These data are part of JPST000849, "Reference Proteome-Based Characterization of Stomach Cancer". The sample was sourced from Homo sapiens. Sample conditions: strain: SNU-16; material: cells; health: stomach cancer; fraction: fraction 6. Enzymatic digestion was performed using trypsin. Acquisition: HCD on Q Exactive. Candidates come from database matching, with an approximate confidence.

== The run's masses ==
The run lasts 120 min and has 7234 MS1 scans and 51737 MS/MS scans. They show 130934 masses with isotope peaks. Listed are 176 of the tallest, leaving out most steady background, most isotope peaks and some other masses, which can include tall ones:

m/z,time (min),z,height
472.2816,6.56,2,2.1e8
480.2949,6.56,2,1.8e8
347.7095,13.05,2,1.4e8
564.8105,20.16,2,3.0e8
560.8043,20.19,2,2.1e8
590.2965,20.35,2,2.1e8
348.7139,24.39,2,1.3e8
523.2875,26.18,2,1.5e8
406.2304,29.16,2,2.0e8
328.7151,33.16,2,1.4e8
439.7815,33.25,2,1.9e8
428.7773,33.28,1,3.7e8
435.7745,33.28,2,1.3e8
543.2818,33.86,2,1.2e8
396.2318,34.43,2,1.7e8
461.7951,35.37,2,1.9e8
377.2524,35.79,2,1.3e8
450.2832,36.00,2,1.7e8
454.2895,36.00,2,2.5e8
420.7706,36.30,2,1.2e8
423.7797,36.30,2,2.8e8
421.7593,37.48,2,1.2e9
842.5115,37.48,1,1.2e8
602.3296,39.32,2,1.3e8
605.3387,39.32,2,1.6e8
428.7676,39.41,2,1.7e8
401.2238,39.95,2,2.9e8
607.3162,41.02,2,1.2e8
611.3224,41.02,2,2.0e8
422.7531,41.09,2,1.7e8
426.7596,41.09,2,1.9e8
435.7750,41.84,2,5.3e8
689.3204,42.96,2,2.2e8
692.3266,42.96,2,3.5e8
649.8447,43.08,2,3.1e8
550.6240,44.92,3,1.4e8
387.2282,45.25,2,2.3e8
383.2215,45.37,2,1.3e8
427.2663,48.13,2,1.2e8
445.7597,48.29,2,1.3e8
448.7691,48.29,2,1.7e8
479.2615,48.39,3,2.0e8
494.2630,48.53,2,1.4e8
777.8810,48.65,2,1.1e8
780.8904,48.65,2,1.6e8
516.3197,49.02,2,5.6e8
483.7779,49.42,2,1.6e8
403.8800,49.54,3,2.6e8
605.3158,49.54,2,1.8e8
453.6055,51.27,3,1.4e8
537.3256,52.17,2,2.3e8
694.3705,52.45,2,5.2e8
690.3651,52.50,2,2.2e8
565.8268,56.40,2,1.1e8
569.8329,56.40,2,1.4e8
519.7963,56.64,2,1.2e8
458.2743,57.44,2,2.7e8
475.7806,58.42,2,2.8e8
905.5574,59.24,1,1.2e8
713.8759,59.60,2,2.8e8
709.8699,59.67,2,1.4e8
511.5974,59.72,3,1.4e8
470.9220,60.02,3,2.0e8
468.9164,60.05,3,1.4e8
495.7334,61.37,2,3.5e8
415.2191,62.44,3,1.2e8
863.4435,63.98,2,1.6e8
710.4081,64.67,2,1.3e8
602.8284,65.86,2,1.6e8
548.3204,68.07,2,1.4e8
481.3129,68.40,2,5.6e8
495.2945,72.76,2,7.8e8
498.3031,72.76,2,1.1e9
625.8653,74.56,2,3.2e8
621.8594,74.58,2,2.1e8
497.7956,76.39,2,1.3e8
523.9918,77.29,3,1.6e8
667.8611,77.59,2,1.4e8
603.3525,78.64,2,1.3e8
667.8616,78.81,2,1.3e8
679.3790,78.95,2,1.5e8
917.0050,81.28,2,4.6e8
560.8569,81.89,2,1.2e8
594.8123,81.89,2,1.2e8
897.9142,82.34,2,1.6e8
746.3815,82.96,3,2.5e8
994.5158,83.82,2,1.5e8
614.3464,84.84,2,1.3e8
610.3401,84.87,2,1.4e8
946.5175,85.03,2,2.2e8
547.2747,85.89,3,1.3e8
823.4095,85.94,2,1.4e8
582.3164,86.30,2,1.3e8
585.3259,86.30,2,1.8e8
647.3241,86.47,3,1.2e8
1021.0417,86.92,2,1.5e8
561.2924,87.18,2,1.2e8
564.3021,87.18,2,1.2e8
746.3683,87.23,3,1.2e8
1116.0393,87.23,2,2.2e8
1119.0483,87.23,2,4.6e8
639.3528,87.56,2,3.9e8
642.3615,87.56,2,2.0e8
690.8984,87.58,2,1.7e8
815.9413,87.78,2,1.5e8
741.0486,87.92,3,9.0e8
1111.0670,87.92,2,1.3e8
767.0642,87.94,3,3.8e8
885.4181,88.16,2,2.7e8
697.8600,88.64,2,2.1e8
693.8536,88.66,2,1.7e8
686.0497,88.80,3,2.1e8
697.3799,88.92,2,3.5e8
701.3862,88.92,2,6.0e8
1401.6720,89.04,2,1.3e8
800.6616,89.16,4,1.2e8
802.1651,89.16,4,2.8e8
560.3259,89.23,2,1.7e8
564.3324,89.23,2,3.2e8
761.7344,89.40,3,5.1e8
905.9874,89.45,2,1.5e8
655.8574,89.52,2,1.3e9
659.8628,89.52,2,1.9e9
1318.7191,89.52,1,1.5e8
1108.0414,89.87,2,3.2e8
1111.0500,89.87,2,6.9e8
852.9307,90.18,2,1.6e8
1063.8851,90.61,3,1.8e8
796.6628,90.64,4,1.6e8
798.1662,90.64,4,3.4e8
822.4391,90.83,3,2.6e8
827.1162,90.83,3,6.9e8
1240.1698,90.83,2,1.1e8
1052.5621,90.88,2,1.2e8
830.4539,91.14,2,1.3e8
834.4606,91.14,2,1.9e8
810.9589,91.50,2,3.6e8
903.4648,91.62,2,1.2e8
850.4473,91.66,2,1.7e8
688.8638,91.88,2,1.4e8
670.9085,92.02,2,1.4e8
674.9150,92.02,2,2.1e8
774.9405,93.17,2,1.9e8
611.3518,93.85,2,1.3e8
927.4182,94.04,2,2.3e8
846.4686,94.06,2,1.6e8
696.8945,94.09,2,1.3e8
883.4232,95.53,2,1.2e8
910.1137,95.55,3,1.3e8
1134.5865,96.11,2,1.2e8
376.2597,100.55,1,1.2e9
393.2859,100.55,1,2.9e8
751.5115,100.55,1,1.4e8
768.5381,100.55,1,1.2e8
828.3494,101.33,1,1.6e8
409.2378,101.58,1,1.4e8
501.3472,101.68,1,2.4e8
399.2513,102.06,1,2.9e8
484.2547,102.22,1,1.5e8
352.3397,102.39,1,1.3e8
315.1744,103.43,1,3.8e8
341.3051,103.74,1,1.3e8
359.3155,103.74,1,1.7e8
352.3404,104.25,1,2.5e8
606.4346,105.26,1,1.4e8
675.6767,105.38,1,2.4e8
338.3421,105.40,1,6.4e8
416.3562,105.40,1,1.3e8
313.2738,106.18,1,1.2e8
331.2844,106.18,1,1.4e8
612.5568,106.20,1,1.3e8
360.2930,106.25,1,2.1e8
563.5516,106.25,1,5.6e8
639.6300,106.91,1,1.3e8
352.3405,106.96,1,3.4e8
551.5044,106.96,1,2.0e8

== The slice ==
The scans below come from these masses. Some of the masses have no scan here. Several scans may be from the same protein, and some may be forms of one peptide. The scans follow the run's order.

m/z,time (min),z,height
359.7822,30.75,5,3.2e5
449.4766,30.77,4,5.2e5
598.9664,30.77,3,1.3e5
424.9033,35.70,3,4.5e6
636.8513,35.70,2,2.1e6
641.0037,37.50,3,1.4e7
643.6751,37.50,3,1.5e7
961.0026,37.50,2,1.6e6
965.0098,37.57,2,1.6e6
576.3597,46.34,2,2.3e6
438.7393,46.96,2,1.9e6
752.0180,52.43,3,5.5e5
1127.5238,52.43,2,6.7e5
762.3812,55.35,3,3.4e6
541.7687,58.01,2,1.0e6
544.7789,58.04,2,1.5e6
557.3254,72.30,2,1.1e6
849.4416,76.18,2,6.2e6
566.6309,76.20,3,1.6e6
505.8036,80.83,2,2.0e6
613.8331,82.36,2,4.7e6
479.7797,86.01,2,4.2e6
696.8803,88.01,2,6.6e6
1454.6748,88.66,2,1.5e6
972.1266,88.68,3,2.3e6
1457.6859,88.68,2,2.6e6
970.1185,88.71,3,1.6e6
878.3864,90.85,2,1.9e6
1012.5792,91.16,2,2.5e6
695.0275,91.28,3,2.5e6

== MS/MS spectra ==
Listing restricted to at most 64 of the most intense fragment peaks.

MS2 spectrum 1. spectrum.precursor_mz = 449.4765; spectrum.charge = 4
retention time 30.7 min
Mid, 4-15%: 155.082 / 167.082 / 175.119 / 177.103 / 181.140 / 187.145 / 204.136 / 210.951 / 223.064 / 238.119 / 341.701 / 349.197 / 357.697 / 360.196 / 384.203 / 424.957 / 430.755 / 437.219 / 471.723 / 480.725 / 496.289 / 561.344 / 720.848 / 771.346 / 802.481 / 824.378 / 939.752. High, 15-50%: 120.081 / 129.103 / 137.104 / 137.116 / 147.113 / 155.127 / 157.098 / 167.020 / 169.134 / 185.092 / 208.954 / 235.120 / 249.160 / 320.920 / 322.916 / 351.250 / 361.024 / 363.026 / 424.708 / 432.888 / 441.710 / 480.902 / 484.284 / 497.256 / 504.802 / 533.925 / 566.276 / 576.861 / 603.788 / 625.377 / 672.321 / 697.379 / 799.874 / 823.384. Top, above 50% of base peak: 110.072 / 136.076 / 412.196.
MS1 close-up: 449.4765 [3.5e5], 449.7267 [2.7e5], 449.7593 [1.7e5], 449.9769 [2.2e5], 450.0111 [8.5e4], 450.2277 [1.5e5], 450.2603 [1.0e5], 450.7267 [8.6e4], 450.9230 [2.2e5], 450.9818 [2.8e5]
Top hit: VPSAPHFVHPNDHANR
ID confidence: 0.99
Also possible: n/a
Protein: Guanine nucleotide-binding protein-like 3-like protein (GNL3L, Q9NVN8)
Fragment assignments: 175.119 y1, 360.196 y3, 497.256 y4, 823.384 y7, 412.196 y7^2+, 480.725 y8^2+, 603.788 y10^2+, 672.321 y11^2+, 720.848 y12^2+, 480.902 y12^3+, 799.874 y14^2+, 424.708 y15^4+, 471.723 y8-H2O^2+, 169.134 a2, 384.203 int. HFV, 110.072 imm(H), 120.081 imm(F), 424.957 y15^4+ isotope

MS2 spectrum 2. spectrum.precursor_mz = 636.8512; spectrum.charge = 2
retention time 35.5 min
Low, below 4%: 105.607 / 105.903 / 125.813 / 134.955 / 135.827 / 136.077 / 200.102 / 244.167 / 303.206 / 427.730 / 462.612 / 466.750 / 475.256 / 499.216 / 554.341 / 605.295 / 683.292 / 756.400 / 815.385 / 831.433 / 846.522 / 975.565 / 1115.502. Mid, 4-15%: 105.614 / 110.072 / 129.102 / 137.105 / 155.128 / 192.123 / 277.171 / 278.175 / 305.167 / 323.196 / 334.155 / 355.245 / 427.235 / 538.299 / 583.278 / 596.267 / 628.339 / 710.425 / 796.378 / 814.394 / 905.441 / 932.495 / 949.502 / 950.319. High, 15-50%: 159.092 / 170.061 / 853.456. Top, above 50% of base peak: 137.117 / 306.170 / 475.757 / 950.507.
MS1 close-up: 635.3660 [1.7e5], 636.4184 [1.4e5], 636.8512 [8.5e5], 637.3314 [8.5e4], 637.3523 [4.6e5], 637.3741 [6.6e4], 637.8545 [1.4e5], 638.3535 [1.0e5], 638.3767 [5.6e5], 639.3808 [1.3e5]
Top hit: WK(+8)PPQGTDSIK(+8)
ID confidence: 0.99
Also possible: n/a
Protein: Poly(U)-binding-splicing factor PUF60 (PUF60, Q9UHX1)
Fragment assignments: 155.128 y1, 355.245 y3, 628.339 y6, 756.400 y7, 853.456 y8, 427.235 y8^2+, 950.507 y9, 475.757 y9^2+, 323.196 b2, 137.117 y1-H2O, 932.495 y9-H2O, 466.750 y9-H2O^2+, 306.170 b2-NH3, 499.216 int. PQGTD, 596.267 int. PPQGTD, 159.092 imm(W)

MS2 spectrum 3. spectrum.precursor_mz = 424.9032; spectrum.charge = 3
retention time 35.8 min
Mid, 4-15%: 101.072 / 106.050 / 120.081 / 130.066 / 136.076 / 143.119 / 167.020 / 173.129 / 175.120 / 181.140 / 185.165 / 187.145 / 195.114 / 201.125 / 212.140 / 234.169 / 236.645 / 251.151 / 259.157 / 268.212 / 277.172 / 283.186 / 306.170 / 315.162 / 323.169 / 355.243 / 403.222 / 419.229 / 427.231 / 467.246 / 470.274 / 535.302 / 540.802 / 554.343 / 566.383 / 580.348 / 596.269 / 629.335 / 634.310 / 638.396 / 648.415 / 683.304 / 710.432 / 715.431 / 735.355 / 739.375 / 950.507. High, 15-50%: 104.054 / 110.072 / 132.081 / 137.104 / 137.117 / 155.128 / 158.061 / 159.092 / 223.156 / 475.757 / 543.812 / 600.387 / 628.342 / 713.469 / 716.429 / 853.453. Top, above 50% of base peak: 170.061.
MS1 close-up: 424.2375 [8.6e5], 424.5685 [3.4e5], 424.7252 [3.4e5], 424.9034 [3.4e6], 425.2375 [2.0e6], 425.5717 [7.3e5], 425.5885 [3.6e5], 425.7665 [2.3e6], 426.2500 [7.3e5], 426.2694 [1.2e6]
The same neutral mass as scan 2, at another charge and at about the same time. Recurring here: that scan's y1, y3, y6, y8, y8^2+, y9 and y9^2+.
Top hit: WK(+8)PPQGTDSIK(+8)
ID confidence: 0.99
Also possible: n/a
Protein: Poly(U)-binding-splicing factor PUF60 (PUF60, Q9UHX1)
Fragment assignments: 155.128 y1, 268.212 y2, 355.243 y3, 470.274 y4, 628.342 y6, 853.453 y8, 427.231 y8^2+, 950.507 y9, 475.757 y9^2+, 543.812 y10^2+, 259.157 b4^2+, 137.117 y1-H2O, 739.375 y7-NH3, 467.246 y9-NH3^2+, 535.302 y10-NH3^2+, 306.170 b2-NH3, 403.222 b3-NH3, 419.229 precursor-NH3^3+, 596.269 int. PPQGTD, 101.072 imm(Q), 159.092 imm(W)

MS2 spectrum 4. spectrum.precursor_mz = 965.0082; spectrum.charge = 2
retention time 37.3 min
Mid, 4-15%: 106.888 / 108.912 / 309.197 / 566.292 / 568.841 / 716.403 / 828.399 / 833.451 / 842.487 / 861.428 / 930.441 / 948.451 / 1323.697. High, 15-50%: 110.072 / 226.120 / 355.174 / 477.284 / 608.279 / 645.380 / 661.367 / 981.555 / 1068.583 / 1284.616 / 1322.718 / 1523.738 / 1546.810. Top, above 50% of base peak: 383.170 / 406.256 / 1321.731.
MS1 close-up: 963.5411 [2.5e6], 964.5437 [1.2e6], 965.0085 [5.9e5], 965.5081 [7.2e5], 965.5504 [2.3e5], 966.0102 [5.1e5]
Top hit: GSTHPQPGVSPPAAPAAPGPK(+8)
ID confidence: 0.90
Also possible: n/a
Protein: Isoform 3 of Glutaminase kidney isoform, mitochondrial (GLS, O94925-3) (or a close relative)
Fragment assignments: 309.197 y3, 406.256 y4, 477.284 y5, 645.380 y7, 981.555 y11, 1068.583 y12, 1321.731 y15, 661.367 y15^2+, 383.170 b4, 608.279 b6, 861.428 b9, 948.451 b10, 1284.616 b14, 1523.738 b17, 716.403 y16-H2O^2+, 833.451 y18-H2O^2+, 930.441 b10-H2O, 355.174 a4, 226.120 int. PQ, 566.292 int. PQPGVS, 110.072 imm(H)

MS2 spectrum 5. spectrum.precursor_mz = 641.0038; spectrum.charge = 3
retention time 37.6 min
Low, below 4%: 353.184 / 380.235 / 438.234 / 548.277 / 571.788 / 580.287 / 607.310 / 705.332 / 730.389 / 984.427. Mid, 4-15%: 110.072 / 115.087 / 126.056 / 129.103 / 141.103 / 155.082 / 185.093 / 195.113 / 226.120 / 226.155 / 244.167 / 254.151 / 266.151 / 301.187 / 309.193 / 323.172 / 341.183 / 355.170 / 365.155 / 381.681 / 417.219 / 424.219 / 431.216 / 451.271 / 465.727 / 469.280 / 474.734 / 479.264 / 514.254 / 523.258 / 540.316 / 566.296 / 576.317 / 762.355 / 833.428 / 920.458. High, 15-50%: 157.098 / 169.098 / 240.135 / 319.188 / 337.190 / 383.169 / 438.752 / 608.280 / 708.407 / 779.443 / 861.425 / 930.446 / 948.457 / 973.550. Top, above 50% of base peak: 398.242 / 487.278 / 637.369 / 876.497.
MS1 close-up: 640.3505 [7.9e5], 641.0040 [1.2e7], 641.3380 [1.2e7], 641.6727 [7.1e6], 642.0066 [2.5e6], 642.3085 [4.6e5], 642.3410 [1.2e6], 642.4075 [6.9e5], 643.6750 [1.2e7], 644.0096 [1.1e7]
Compared with scan 4, the neutral mass is about 8.01 Da lighter. The peaks in common include scan 4's b4, b6, b9 and b10. Moved by the same mass: that scan's y3 to 301.187, y4 to 398.242, y5 to 469.280, y7 to 637.369, y11 to 973.550.
Top hit: GSTHPQPGVSPPAAPAAPGPK
ID confidence: 0.99
Also possible: n/a
Protein: Isoform 3 of Glutaminase kidney isoform, mitochondrial (GLS, O94925-3) (or a close relative)
Fragment assignments: 244.167 y2, 301.187 y3, 398.242 y4, 469.280 y5, 540.316 y6, 637.369 y7, 319.188 y7^2+, 708.407 y8, 779.443 y9, 876.497 y10, 438.752 y10^2+, 973.550 y11, 487.278 y11^2+, 383.169 b4, 608.280 b6, 705.332 b7, 762.355 b8, 381.681 b8^2+, 861.425 b9, 431.216 b9^2+, 948.457 b10, 474.734 b10^2+, 523.258 b11^2+, 571.788 b12^2+, 607.310 b13^2+, 129.103 y1-H2O, 226.155 y2-H2O, 365.155 b4-H2O, 930.446 b10-H2O, 465.727 b10-H2O^2+, 514.254 b11-H2O^2+, 580.287 a6, 833.428 a9, 920.458 a10, 141.103 int. PA-CO, 155.082 int. PG, 157.098 int. GV, 169.098 int. PA, 185.093 int. SP, 195.113 int. PP, 226.120 int. PQ, 240.135 int. PAA, 254.151 int. PGV, 266.151 int. PPA, 323.172 int. PQP, 337.190 int. PPAA, 341.183 int. PGVS, 353.184 int. SPPA, 438.234 int. PGVSP, 479.264 int. PQPGV, 566.296 int. PQPGVS, 110.072 imm(H)

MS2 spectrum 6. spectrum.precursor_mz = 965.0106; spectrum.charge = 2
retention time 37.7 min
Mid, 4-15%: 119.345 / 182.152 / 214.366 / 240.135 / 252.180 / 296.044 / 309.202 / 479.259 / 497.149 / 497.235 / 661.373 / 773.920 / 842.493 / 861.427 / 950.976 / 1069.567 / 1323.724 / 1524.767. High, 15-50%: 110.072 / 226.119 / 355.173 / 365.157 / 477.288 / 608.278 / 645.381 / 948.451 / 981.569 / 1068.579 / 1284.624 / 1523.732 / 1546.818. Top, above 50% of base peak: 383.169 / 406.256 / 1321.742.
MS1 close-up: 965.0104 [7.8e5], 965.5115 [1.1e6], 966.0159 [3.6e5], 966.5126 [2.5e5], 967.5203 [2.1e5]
The same precursor as scan 4 and at about the same time. Shared peaks include that scan's y3, y4, y5, y7, y11, y12, y15 and y15^2+.
Top hit: GSTHPQPGVSPPAAPAAPGPK(+8)
ID confidence: 0.90
Also possible: n/a
Protein: Isoform 3 of Glutaminase kidney isoform, mitochondrial (GLS, O94925-3) (or a close relative)
Fragment assignments: 252.180 y2, 309.202 y3, 406.256 y4, 477.288 y5, 645.381 y7, 981.569 y11, 1068.579 y12, 1321.742 y15, 661.373 y15^2+, 1546.818 y17, 773.920 y17^2+, 383.169 b4, 608.278 b6, 861.427 b9, 948.451 b10, 1284.624 b14, 1523.732 b17, 365.157 b4-H2O, 355.173 a4, 226.119 int. PQ, 240.135 int. PAA, 479.259 int. PQPGV, 110.072 imm(H)

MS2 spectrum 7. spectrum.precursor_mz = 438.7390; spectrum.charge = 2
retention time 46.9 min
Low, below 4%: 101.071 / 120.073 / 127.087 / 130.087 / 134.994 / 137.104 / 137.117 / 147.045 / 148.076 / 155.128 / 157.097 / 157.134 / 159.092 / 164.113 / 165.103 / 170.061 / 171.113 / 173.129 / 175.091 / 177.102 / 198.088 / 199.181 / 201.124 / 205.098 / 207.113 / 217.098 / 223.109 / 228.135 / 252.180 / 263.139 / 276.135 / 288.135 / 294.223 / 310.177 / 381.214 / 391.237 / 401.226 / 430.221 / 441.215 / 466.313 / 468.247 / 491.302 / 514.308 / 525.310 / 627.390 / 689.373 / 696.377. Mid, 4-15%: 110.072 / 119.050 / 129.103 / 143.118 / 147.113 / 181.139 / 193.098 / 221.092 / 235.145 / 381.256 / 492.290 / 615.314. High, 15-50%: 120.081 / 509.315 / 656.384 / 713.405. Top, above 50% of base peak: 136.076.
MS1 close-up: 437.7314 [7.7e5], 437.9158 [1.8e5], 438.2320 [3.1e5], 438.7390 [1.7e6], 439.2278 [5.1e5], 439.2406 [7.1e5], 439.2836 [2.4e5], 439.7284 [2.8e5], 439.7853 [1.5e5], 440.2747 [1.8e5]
Top hit: YGFQSLR(+6)
ID confidence: 0.99
Also possible: n/a
Protein: Prenylcysteine oxidase 1 (PCYOX1, Q9UHG3)
Fragment assignments: 181.139 y1, 294.223 y2, 381.256 y3, 509.315 y4, 656.384 y5, 713.405 y6, 221.092 b2, 164.113 y1-NH3, 491.302 y4-H2O, 492.290 y4-NH3, 696.377 y6-NH3, 193.098 a2, 430.221 precursor-NH3^2+, 173.129 int. SL-CO, 177.102 int. GF-CO, 201.124 int. SL, 205.098 int. GF, 276.135 int. FQ, 101.071 imm(Q), 120.081 imm(F), 136.076 imm(Y)

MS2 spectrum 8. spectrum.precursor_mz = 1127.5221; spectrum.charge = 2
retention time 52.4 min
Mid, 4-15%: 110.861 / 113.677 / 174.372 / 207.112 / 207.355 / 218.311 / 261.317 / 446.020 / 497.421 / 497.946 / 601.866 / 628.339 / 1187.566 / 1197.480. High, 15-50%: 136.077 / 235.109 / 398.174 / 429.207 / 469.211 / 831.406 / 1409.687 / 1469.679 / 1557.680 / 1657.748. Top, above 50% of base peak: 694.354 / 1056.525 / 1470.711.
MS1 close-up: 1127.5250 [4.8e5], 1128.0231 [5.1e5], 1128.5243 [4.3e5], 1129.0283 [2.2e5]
Top hit: AYYAQTSPQGMPQHPPAPQGQ
ID confidence: 0.99
Also possible: n/a
Protein: Far upstream element-binding protein 1 (FUBP1, Q96AE4)
Fragment assignments: 429.207 y4, 694.354 y7, 831.406 y8, 1056.525 y10, 1187.566 y11, 235.109 b2, 398.174 b3, 469.211 b4, 1657.748 b15, 207.112 a2, 136.077 imm(Y)

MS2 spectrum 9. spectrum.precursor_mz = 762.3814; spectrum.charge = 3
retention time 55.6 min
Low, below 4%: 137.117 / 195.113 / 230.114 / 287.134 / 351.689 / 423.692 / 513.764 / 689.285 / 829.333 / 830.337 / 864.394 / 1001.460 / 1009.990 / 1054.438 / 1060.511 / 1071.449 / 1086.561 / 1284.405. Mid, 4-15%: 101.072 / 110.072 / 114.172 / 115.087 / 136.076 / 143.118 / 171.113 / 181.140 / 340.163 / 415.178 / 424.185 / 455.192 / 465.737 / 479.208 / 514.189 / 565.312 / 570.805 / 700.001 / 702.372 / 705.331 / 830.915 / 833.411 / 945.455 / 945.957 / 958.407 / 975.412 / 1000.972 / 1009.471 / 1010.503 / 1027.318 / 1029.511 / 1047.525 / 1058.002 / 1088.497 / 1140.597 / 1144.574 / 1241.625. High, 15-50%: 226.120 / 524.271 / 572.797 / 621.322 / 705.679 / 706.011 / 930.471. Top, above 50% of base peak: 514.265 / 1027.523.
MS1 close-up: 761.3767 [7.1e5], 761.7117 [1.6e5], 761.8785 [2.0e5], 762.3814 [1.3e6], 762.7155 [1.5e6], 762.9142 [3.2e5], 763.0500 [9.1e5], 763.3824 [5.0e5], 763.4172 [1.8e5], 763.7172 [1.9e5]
Top hit: VAPQNDSFGTQLPPMHQQQR(+6)
ID confidence: 0.99
Also possible: n/a
Protein: a variant or close relative of Far upstream element-binding protein 1 (FUBP1, Q96AE4)
Fragment assignments: 181.140 y1, 565.312 y4, 702.372 y5, 351.689 y5^2+, 833.411 y6, 930.471 y7, 465.737 y7^2+, 1027.523 y8, 514.265 y8^2+, 1140.597 y9, 570.805 y9^2+, 830.915 y14^2+, 945.455 y16^2+, 1009.471 y17^2+, 1058.002 y18^2+, 705.679 y18^3+, 171.113 b2, 1010.503 y8-NH3, 1000.972 y17-NH3^2+, 143.118 a2, 195.113 int. PP, 226.120 int. PQ, 230.114 int. TQ, 287.134 int. GTQ, 340.163 int. PQN, 689.285 int. PQNDSF, 101.072 imm(Q), 110.072 imm(H), 706.011 y18^3+ isotope, 945.957 y16^2+ isotope

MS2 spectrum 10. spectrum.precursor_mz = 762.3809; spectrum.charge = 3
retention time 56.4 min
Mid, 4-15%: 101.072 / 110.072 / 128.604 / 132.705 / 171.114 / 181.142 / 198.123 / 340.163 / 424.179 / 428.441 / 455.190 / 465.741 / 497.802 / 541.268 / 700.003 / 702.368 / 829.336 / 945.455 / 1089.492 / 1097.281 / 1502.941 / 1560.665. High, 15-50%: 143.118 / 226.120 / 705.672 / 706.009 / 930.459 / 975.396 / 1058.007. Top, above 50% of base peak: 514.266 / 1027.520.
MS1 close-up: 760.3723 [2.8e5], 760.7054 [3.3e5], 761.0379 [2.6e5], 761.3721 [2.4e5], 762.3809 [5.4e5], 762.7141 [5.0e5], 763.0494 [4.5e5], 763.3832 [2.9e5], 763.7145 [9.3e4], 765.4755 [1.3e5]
Same precursor as scan 9. Shared peaks include scan 9's y5, y7, y7^2+, y8, y8^2+, y16^2+, y18^2+ and y18^3+.
Top hit: VAPQNDSFGTQLPPMHQQQR(+6)
ID confidence: 0.90
Also possible: n/a
Protein: a variant or close relative of Far upstream element-binding protein 1 (FUBP1, Q96AE4)
Fragment assignments: 181.142 y1, 702.368 y5, 930.459 y7, 465.741 y7^2+, 1027.520 y8, 514.266 y8^2+, 945.455 y16^2+, 1058.007 y18^2+, 705.672 y18^3+, 171.114 b2, 143.118 a2, 198.123 int. PQ-CO, 226.120 int. PQ, 340.163 int. PQN, 455.190 int. PQND, 101.072 imm(Q), 110.072 imm(H), 706.009 y18^3+ isotope

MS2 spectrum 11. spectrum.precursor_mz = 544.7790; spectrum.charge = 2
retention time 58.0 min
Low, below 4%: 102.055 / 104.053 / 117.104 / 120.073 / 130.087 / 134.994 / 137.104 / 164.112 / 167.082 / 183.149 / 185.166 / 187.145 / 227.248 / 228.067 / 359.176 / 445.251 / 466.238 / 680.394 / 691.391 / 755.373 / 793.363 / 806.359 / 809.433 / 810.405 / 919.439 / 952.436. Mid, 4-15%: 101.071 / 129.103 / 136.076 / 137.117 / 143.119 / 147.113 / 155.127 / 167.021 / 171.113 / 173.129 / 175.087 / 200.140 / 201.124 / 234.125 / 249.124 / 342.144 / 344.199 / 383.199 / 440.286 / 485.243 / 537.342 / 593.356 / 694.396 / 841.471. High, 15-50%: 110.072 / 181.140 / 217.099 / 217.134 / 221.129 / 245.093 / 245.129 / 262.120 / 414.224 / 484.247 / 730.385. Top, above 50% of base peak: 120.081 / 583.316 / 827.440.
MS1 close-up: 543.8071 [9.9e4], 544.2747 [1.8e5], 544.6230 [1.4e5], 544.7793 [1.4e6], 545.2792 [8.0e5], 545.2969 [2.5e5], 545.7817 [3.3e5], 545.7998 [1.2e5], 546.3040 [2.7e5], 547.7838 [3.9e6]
Top hit: FNPFVTSDR(+6)
ID confidence: 0.99
Also possible: n/a
Protein: Ribosomal protein uL24-like (RPL26L1, Q9UNX3) (or a close relative)
Fragment assignments: 181.140 y1, 383.199 y3, 484.247 y4, 583.316 y5, 730.385 y6, 827.440 y7, 414.224 y7^2+, 262.120 b2, 359.176 b3, 164.112 y1-NH3, 466.238 y4-H2O, 809.433 y7-H2O, 810.405 y7-NH3, 245.093 b2-NH3, 342.144 b3-NH3, 234.125 a2, 173.129 int. VT-CO, 201.124 int. VT, 217.134 int. PF-CO, 245.129 int. PF, 344.199 int. PFV, 120.081 imm(F)

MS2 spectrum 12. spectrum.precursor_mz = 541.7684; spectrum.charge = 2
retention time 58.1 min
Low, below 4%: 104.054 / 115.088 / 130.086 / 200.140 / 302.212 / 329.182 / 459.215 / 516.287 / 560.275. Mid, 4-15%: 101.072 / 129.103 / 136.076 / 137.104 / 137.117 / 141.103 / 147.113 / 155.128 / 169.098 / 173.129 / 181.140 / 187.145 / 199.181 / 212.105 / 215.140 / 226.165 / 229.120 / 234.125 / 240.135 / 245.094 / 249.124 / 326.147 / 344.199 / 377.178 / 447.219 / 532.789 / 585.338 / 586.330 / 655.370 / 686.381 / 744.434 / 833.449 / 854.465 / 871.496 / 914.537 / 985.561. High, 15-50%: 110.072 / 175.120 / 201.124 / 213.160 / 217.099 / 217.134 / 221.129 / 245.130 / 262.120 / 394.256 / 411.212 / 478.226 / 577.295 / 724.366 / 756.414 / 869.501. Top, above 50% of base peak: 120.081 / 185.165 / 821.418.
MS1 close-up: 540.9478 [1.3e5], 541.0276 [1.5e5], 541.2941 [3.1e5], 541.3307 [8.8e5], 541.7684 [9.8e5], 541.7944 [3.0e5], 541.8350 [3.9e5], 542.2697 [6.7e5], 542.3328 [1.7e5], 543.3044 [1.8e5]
Against scan 11, this peptide measures about 6.02 Da lighter. The peaks in common include that scan's b2. Shifted by that mass: that scan's y1 to 175.120, y3 to 377.178, y4 to 478.226, y5 to 577.295, y6 to 724.366.
Top hit: FNPFVTSDR
ID confidence: 0.99
Also possible: n/a
Protein: Ribosomal protein uL24-like (RPL26L1, Q9UNX3) (or a close relative)
Fragment assignments: 175.120 y1, 377.178 y3, 478.226 y4, 577.295 y5, 724.366 y6, 821.418 y7, 411.212 y7^2+, 262.120 b2, 560.275 y5-NH3, 245.094 b2-NH3, 234.125 a2, 344.199 int. PFV, 120.081 imm(F)

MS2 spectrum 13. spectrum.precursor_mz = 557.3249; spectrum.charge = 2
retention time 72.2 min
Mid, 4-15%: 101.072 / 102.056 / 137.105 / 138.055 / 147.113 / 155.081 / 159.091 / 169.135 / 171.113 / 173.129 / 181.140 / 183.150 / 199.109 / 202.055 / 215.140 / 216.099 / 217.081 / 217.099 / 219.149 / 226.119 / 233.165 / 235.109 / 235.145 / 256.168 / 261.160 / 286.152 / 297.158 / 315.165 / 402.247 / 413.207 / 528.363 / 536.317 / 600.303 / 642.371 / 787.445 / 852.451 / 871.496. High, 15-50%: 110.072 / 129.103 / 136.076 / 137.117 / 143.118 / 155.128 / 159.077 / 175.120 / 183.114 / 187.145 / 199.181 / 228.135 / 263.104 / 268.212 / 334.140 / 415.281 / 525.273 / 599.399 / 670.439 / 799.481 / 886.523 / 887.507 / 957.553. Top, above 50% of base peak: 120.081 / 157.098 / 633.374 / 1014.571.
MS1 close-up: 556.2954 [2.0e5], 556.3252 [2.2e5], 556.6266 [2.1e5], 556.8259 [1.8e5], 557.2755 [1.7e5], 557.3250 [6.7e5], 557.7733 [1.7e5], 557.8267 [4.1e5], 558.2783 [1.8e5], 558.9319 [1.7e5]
Top hit: VGASEAALFLK(+8)
ID confidence: 0.99
Also possible: n/a
Protein: Epidermal growth factor receptor substrate 15-like 1 (EPS15L1, Q9UBC2)
Fragment assignments: 155.128 y1, 268.212 y2, 415.281 y3, 528.363 y4, 599.399 y5, 670.439 y6, 799.481 y7, 886.523 y8, 957.553 y9, 1014.571 y10, 157.098 b2, 228.135 b3, 315.165 b4, 137.117 y1-H2O, 297.158 b4-H2O, 129.103 a2, 159.077 int. AS, 216.099 int. GAS, 217.081 int. SE, 233.165 int. LF-CO, 256.168 int. AAL, 261.160 int. LF, 102.056 imm(E), 120.081 imm(F)

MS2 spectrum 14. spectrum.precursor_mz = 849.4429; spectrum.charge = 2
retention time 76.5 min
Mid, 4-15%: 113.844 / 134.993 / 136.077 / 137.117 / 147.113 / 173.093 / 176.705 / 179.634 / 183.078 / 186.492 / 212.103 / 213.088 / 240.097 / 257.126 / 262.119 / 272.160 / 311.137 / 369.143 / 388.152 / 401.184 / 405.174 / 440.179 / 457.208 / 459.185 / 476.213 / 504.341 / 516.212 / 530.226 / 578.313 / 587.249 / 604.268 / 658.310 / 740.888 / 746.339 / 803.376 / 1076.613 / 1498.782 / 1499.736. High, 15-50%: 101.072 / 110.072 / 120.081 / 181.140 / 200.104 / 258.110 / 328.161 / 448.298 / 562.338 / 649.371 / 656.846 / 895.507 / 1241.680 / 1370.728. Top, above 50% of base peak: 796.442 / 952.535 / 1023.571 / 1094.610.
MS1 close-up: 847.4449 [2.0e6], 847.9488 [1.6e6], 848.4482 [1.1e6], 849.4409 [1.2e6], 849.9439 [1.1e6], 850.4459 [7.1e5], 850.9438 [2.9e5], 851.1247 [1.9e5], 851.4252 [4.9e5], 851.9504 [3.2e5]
Top hit: AQQEFAAGVFSNPAVR(+6)
ID confidence: 0.99
Also possible: n/a
Protein: Secretory carrier-associated membrane protein 3 (SCAMP3, O14828)
Fragment assignments: 181.140 y1, 448.298 y4, 562.338 y5, 649.371 y6, 796.442 y7, 895.507 y8, 952.535 y9, 1023.571 y10, 1094.610 y11, 1241.680 y12, 1370.728 y13, 1498.782 y14, 200.104 b2, 328.161 b3, 457.208 b4, 604.268 b5, 746.339 b7, 803.376 b8, 1076.613 y11-H2O, 740.888 y14-H2O^2+, 183.078 b2-NH3, 311.137 b3-NH3, 440.179 b4-NH3, 587.249 b5-NH3, 1499.736 b15-H2O, 212.103 int. NP, 240.097 int. QE-H2O, 257.126 int. QQ, 258.110 int. QE, 476.213 int. QEFA, 101.072 imm(Q), 120.081 imm(F)

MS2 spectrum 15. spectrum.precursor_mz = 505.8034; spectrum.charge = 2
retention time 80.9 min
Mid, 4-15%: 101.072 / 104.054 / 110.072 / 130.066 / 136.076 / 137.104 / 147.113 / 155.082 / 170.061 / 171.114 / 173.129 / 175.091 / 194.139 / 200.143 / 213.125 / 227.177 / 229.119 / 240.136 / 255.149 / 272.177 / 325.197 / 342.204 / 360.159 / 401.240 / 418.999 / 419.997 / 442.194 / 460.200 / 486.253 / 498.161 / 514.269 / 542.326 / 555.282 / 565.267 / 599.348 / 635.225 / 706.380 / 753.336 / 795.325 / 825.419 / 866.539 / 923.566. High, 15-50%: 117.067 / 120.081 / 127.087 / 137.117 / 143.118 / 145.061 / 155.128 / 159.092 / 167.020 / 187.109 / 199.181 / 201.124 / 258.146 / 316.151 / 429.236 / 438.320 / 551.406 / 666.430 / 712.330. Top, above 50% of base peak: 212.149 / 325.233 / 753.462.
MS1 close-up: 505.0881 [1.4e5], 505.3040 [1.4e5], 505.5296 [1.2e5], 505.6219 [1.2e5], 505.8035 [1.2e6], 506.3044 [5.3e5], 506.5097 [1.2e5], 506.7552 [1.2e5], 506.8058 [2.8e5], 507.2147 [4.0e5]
Top hit: SGLSDIILGK(+8)
ID confidence: 0.99
Also possible: n/a
Protein: Epidermal growth factor receptor substrate 15-like 1 (EPS15L1, Q9UBC2)
Fragment assignments: 155.128 y1, 212.149 y2, 325.233 y3, 438.320 y4, 551.406 y5, 666.430 y6, 753.462 y7, 866.539 y8, 923.566 y9, 145.061 b2, 258.146 b3, 137.117 y1-H2O, 194.139 y2-H2O, 240.136 b3-H2O, 442.194 b5-H2O, 555.282 b6-H2O, 117.067 a2, 143.118 int. GL-CO, 171.114 int. GL, 173.129 int. LS-CO, 199.181 int. II-CO, 201.124 int. LS, 227.177 int. II, 229.119 int. DI, 316.151 int. LSD, 342.204 int. DII, 429.236 int. LSDI

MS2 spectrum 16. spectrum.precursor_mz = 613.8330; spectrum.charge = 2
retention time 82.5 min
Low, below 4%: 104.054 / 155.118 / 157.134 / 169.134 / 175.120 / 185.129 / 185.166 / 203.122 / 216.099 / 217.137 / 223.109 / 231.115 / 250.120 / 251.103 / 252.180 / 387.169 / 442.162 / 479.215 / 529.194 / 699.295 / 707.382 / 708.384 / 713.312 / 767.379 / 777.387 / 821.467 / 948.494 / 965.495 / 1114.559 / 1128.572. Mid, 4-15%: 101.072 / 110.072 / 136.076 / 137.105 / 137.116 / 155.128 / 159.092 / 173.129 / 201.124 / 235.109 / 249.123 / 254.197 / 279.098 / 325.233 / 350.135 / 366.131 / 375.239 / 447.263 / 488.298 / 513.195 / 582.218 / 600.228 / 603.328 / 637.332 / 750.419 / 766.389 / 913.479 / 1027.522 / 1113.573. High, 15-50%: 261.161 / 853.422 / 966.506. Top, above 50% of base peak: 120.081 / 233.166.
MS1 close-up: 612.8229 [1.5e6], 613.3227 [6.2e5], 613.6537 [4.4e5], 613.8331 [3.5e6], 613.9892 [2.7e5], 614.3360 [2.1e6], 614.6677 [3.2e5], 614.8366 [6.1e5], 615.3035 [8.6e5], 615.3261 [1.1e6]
Top hit: LFLSYDYAVK(+8)
ID confidence: 0.99
Also possible: n/a
Protein: Prenylcysteine oxidase 1 (PCYOX1, Q9UHG3)
Fragment assignments: 155.128 y1, 254.197 y2, 325.233 y3, 488.298 y4, 603.328 y5, 766.389 y6, 853.422 y7, 966.506 y8, 1113.573 y9, 261.161 b2, 137.116 y1-H2O, 948.494 y8-H2O, 233.166 a2, 173.129 int. LS-CO, 201.124 int. LS, 223.109 int. SY-CO, 235.109 int. YA, 251.103 int. SY, 279.098 int. YD, 350.135 int. DYA, 366.131 int. SYD, 442.162 int. YDY, 479.215 int. LSYD, 529.194 int. SYDY, 120.081 imm(F), 136.076 imm(Y)

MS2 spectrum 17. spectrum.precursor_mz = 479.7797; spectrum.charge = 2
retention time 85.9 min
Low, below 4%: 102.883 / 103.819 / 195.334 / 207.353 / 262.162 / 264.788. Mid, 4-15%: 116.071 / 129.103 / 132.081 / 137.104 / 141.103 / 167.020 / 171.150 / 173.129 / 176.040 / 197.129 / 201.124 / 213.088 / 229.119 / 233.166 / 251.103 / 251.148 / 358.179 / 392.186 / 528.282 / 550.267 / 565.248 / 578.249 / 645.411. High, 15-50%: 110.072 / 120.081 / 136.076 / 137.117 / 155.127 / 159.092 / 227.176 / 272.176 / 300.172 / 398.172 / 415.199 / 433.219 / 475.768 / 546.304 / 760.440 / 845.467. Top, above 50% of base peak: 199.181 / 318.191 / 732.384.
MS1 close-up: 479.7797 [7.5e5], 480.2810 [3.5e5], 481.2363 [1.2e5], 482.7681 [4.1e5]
Top hit: LWDLLYK(+8)
ID confidence: 0.99
Also possible: n/a
Protein: Pecanex-like protein 3 (PCNX3, Q9H6A9)
Fragment assignments: 155.127 y1, 318.191 y2, 845.467 y6, 300.172 b2, 415.199 b3, 528.282 b4, 137.117 y1-H2O, 272.176 a2, 136.076 imm(Y), 159.092 imm(W)

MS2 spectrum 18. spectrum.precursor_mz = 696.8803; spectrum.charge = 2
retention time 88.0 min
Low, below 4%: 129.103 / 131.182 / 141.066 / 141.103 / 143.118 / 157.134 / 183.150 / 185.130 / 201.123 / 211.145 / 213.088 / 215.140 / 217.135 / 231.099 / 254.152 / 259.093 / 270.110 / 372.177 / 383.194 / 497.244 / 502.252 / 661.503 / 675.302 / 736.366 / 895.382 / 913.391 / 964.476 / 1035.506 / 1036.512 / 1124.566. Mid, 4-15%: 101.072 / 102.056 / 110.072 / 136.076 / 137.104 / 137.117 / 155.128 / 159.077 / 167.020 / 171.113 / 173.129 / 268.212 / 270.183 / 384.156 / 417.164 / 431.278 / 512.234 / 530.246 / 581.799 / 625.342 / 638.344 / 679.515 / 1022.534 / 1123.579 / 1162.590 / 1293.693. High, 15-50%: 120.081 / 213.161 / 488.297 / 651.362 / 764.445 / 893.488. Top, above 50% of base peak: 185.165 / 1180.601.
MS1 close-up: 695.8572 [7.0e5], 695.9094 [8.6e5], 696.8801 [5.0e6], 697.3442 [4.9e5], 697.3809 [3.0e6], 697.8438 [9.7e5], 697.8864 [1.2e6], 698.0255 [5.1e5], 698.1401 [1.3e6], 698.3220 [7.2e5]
Top hit: VLGTEELYGYLK(+8)
ID confidence: 0.99
Also possible: n/a
Protein: Casein kinase II subunit alpha' (CSNK2A2, P19784)
Fragment assignments: 155.128 y1, 268.212 y2, 431.278 y3, 488.297 y4, 651.362 y5, 764.445 y6, 893.488 y7, 1022.534 y8, 1123.579 y9, 1180.601 y10, 1293.693 y11, 213.161 b2, 270.183 b3, 137.117 y1-H2O, 1162.590 y10-H2O, 581.799 y10-H2O^2+, 638.344 y11-H2O^2+, 185.165 a2, 141.066 int. GT-H2O, 143.118 int. LG-CO, 159.077 int. GT, 171.113 int. LG, 213.088 int. TE-H2O, 231.099 int. TE, 259.093 int. EE, 372.177 int. EEL, 384.156 int. YGY, 417.164 int. GTEE, 497.244 int. LYGY, 102.056 imm(E), 136.076 imm(Y)

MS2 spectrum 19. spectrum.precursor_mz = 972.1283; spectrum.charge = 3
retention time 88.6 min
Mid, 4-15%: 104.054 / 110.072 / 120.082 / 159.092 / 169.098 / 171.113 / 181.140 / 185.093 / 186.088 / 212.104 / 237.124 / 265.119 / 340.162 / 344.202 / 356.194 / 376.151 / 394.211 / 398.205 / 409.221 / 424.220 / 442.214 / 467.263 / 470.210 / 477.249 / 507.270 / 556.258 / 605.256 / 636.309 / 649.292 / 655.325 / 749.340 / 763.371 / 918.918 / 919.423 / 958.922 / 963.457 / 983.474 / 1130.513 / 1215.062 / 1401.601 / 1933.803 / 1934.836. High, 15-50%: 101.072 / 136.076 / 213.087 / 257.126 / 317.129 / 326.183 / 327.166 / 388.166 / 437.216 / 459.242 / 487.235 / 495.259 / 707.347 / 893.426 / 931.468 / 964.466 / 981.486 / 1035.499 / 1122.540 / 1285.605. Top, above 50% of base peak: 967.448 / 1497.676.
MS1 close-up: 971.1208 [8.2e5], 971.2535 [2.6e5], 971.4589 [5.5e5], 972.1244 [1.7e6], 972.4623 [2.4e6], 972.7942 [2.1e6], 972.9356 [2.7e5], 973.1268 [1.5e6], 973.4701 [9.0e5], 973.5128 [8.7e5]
Top hit: MGQAVPAPTGAPPGGQPDYSAAWAEYYR(+6)
ID confidence: 0.99
Also possible: n/a
Protein: Far upstream element-binding protein 1 (FUBP1, Q96AE4)
Fragment assignments: 181.140 y1, 344.202 y2, 507.270 y3, 636.309 y4, 707.347 y5, 893.426 y6, 964.466 y7, 1035.499 y8, 1122.540 y9, 1285.605 y10, 1497.676 y12, 749.340 y12^2+, 918.918 y16^2+, 967.448 y17^2+, 317.129 b3, 388.166 b4, 487.235 b5, 655.325 b7, 981.486 b11, 470.210 b5-NH3, 459.242 a5, 169.098 int. PA, 171.113 int. AV, 185.093 int. PD-CO, 186.088 int. GQ, 212.104 int. PGG, 213.087 int. PD, 257.126 int. GQA, 327.166 int. APTG, 340.162 int. PGGQ, 356.194 int. GQAV, 376.151 int. PDY, 424.220 int. PAPTG, 437.216 int. PPGGQ, 495.259 int. PAPTGA, 605.256 int. PDYSAA, 101.072 imm(Q), 104.054 imm(M), 136.076 imm(Y), 159.092 imm(W), 919.423 y16^2+ isotope

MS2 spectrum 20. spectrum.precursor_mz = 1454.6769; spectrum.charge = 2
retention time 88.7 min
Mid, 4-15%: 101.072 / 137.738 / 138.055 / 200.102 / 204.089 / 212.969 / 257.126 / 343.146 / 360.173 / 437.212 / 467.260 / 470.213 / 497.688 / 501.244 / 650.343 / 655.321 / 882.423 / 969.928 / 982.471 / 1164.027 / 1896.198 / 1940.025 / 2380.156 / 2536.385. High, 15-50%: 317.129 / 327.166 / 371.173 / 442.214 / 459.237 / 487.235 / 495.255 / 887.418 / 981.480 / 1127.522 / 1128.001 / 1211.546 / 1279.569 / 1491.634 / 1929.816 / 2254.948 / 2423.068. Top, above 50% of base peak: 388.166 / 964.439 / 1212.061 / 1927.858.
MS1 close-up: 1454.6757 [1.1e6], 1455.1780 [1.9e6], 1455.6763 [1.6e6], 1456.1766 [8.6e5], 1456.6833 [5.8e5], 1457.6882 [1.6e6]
Against scan 19, the neutral mass is about 6.02 Da lighter. Recurring here: that scan's b3, b4, b5, b7 and b11. Moved by the same mass, divided by the ion's charge: that scan's y3 to 501.244, y6 to 887.418, y10 to 1279.569, y12 to 1491.634, y17^2+ to 964.439.
Top hit: MGQAVPAPTGAPPGGQPDYSAAWAEYYR
ID confidence: 0.90
Also possible: n/a
Protein: Far upstream element-binding protein 1 (FUBP1, Q96AE4)
Fragment assignments: 501.244 y3, 887.418 y6, 1279.569 y10, 1491.634 y12, 1927.858 y17, 964.439 y17^2+, 1127.522 y21^2+, 1211.546 y23^2+, 317.129 b3, 388.166 b4, 487.235 b5, 655.321 b7, 981.480 b11, 470.213 b5-NH3, 459.237 a5, 200.102 int. QA, 257.126 int. GQA, 327.166 int. APTG, 437.212 int. PPGGQ, 495.255 int. PAPTGA, 101.072 imm(Q)

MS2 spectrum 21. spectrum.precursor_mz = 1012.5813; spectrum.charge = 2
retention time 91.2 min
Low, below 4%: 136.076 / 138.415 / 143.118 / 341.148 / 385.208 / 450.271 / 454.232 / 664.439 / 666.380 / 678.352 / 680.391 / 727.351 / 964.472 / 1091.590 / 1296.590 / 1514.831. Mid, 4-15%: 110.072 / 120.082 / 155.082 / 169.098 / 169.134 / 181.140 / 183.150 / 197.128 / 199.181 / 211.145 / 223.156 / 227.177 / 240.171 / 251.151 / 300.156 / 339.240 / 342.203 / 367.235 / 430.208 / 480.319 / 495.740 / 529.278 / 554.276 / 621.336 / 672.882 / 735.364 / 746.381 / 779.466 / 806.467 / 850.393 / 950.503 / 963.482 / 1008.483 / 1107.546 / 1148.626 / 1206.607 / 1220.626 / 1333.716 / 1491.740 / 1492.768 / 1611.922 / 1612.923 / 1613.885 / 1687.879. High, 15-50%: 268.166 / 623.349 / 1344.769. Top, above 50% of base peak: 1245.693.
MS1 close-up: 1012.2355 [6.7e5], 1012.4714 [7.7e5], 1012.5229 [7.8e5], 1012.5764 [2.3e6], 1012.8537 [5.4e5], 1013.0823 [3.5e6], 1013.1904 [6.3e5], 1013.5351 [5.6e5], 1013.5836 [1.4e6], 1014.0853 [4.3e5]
Top hit: LLDAPGIVPGPNSEVGTILR(+6)
ID confidence: 0.90
Also possible: n/a
Protein: Guanine nucleotide-binding protein-like 3-like protein (GNL3L, Q9NVN8)
Fragment assignments: 181.140 y1, 664.439 y6, 1148.626 y11, 1245.693 y12, 623.349 y12^2+, 1344.769 y13, 672.882 y13^2+, 1611.922 y16, 806.467 y16^2+, 227.177 b2, 342.203 b3, 680.391 b7, 779.466 b8, 199.181 a2, 268.166 int. PGI, 300.156 int. LDA, 341.148 int. DAPG, 367.235 int. PGIV, 1612.923 y16 isotope

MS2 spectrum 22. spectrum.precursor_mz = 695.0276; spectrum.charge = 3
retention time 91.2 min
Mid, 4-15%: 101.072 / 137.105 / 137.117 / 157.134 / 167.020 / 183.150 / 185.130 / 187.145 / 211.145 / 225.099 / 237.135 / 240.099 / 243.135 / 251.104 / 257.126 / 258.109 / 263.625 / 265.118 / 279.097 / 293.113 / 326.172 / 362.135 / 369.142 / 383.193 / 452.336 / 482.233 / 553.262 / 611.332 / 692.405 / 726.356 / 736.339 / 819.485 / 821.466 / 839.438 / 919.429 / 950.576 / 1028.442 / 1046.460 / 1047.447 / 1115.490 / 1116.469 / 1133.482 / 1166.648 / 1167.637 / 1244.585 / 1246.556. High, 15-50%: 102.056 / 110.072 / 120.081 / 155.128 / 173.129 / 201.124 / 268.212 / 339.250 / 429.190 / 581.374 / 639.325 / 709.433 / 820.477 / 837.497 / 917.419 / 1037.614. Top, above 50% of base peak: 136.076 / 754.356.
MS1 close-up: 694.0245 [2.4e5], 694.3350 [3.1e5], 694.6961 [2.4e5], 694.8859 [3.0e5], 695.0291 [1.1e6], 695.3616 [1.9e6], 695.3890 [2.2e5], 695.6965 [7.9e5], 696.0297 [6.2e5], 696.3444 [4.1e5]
Top hit: HSFGPLDYESLQQELALK(+8)
ID confidence: 0.99
Also possible: n/a
Protein: Isoform 3 of Glutaminase kidney isoform, mitochondrial (GLS, O94925-3)
Fragment assignments: 155.128 y1, 268.212 y2, 339.250 y3, 452.336 y4, 581.374 y5, 709.433 y6, 837.497 y7, 950.576 y8, 1037.614 y9, 1166.648 y10, 225.099 b2, 429.190 b4, 263.625 b5^2+, 639.325 b6, 754.356 b7, 917.419 b8, 1046.460 b9, 1133.482 b10, 137.117 y1-H2O, 692.405 y6-NH3, 819.485 y7-H2O, 820.477 y7-NH3, 736.339 b7-H2O, 1028.442 b9-H2O, 1115.490 b10-H2O, 611.332 a6, 726.356 a7, 157.134 int. LA-CO, 173.129 int. SL-CO, 183.150 int. PL-CO, 185.130 int. LA, 201.124 int. SL, 211.145 int. PL, 240.099 int. QE-H2O, 243.135 int. EL, 251.104 int. DY-CO, 257.126 int. QQ, 258.109 int. QE, 265.118 int. YE-CO, 279.097 int. DY, 293.113 int. YE, 326.172 int. PLD, 383.193 int. GPLD, 101.072 imm(Q), 102.056 imm(E), 110.072 imm(H), 120.081 imm(F), 136.076 imm(Y)

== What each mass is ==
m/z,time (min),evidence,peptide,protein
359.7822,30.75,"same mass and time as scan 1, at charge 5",VPSAPHFVHPNDHANR,GNL3L
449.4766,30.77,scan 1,VPSAPHFVHPNDHANR,GNL3L
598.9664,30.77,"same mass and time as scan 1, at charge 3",VPSAPHFVHPNDHANR,GNL3L
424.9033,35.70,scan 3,WK(+8)PPQGTDSIK(+8),PUF60
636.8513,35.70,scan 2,WK(+8)PPQGTDSIK(+8),PUF60
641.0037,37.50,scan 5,GSTHPQPGVSPPAAPAAPGPK,GLS (or a close relative)
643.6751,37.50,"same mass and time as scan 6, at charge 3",GSTHPQPGVSPPAAPAAPGPK(+8),GLS (or a close relative)
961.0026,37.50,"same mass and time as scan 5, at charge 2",GSTHPQPGVSPPAAPAAPGPK,GLS (or a close relative)
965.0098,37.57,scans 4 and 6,GSTHPQPGVSPPAAPAAPGPK(+8),GLS (or a close relative)
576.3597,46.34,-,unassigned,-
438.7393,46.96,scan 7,YGFQSLR(+6),PCYOX1
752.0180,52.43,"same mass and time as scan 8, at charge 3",AYYAQTSPQGMPQHPPAPQGQ,FUBP1
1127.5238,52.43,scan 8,AYYAQTSPQGMPQHPPAPQGQ,FUBP1
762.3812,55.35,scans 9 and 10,VAPQNDSFGTQLPPMHQQQR(+6),a variant or close relative of FUBP1
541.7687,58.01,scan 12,FNPFVTSDR,RPL26L1 (or a close relative)
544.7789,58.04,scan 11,FNPFVTSDR(+6),RPL26L1 (or a close relative)
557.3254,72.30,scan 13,VGASEAALFLK(+8),EPS15L1
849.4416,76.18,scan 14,AQQEFAAGVFSNPAVR(+6),SCAMP3
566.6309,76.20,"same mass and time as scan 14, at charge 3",AQQEFAAGVFSNPAVR(+6),SCAMP3
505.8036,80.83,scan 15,SGLSDIILGK(+8),EPS15L1
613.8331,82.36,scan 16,LFLSYDYAVK(+8),PCYOX1
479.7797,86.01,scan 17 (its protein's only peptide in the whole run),LWDLLYK(+8),PCNX3 (rests on one peptide)
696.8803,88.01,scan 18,VLGTEELYGYLK(+8),CSNK2A2
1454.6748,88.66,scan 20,MGQAVPAPTGAPPGGQPDYSAAWAEYYR,FUBP1
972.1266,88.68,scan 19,MGQAVPAPTGAPPGGQPDYSAAWAEYYR(+6),FUBP1
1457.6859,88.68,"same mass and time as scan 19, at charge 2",MGQAVPAPTGAPPGGQPDYSAAWAEYYR(+6),FUBP1
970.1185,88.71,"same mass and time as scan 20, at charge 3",MGQAVPAPTGAPPGGQPDYSAAWAEYYR,FUBP1
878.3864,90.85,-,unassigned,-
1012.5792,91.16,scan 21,LLDAPGIVPGPNSEVGTILR(+6),GNL3L
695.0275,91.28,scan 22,HSFGPLDYESLQQELALK(+8),GLS

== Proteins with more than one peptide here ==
- Scans 1 and 21: 2 peptides of Guanine nucleotide-binding protein-like 3-like protein (GNL3L, Q9NVN8). These scans cover residues 40-55 and 301-320 of its 582 residues.
- Scans 4, 5, 6 and 22: 2 peptides of Isoform 3 of Glutaminase kidney isoform, mitochondrial (GLS, O94925-3). These scans cover residues 86-106 and 551-568 of its 598 residues. 1 of the peptides could also come from a close relative.
- Scans 7 and 16: 2 peptides of Prenylcysteine oxidase 1 (PCYOX1, Q9UHG3). These scans cover residues 145-151 and 421-430 of its 505 residues.
- Scans 8, 9, 10, 19 and 20: 3 peptides of Far upstream element-binding protein 1 (FUBP1, Q96AE4) or of its close relatives.
- Scans 13 and 15: 2 peptides of Epidermal growth factor receptor substrate 15-like 1 (EPS15L1, Q9UBC2). These scans cover residues 34-44 and 46-55 of its 864 residues.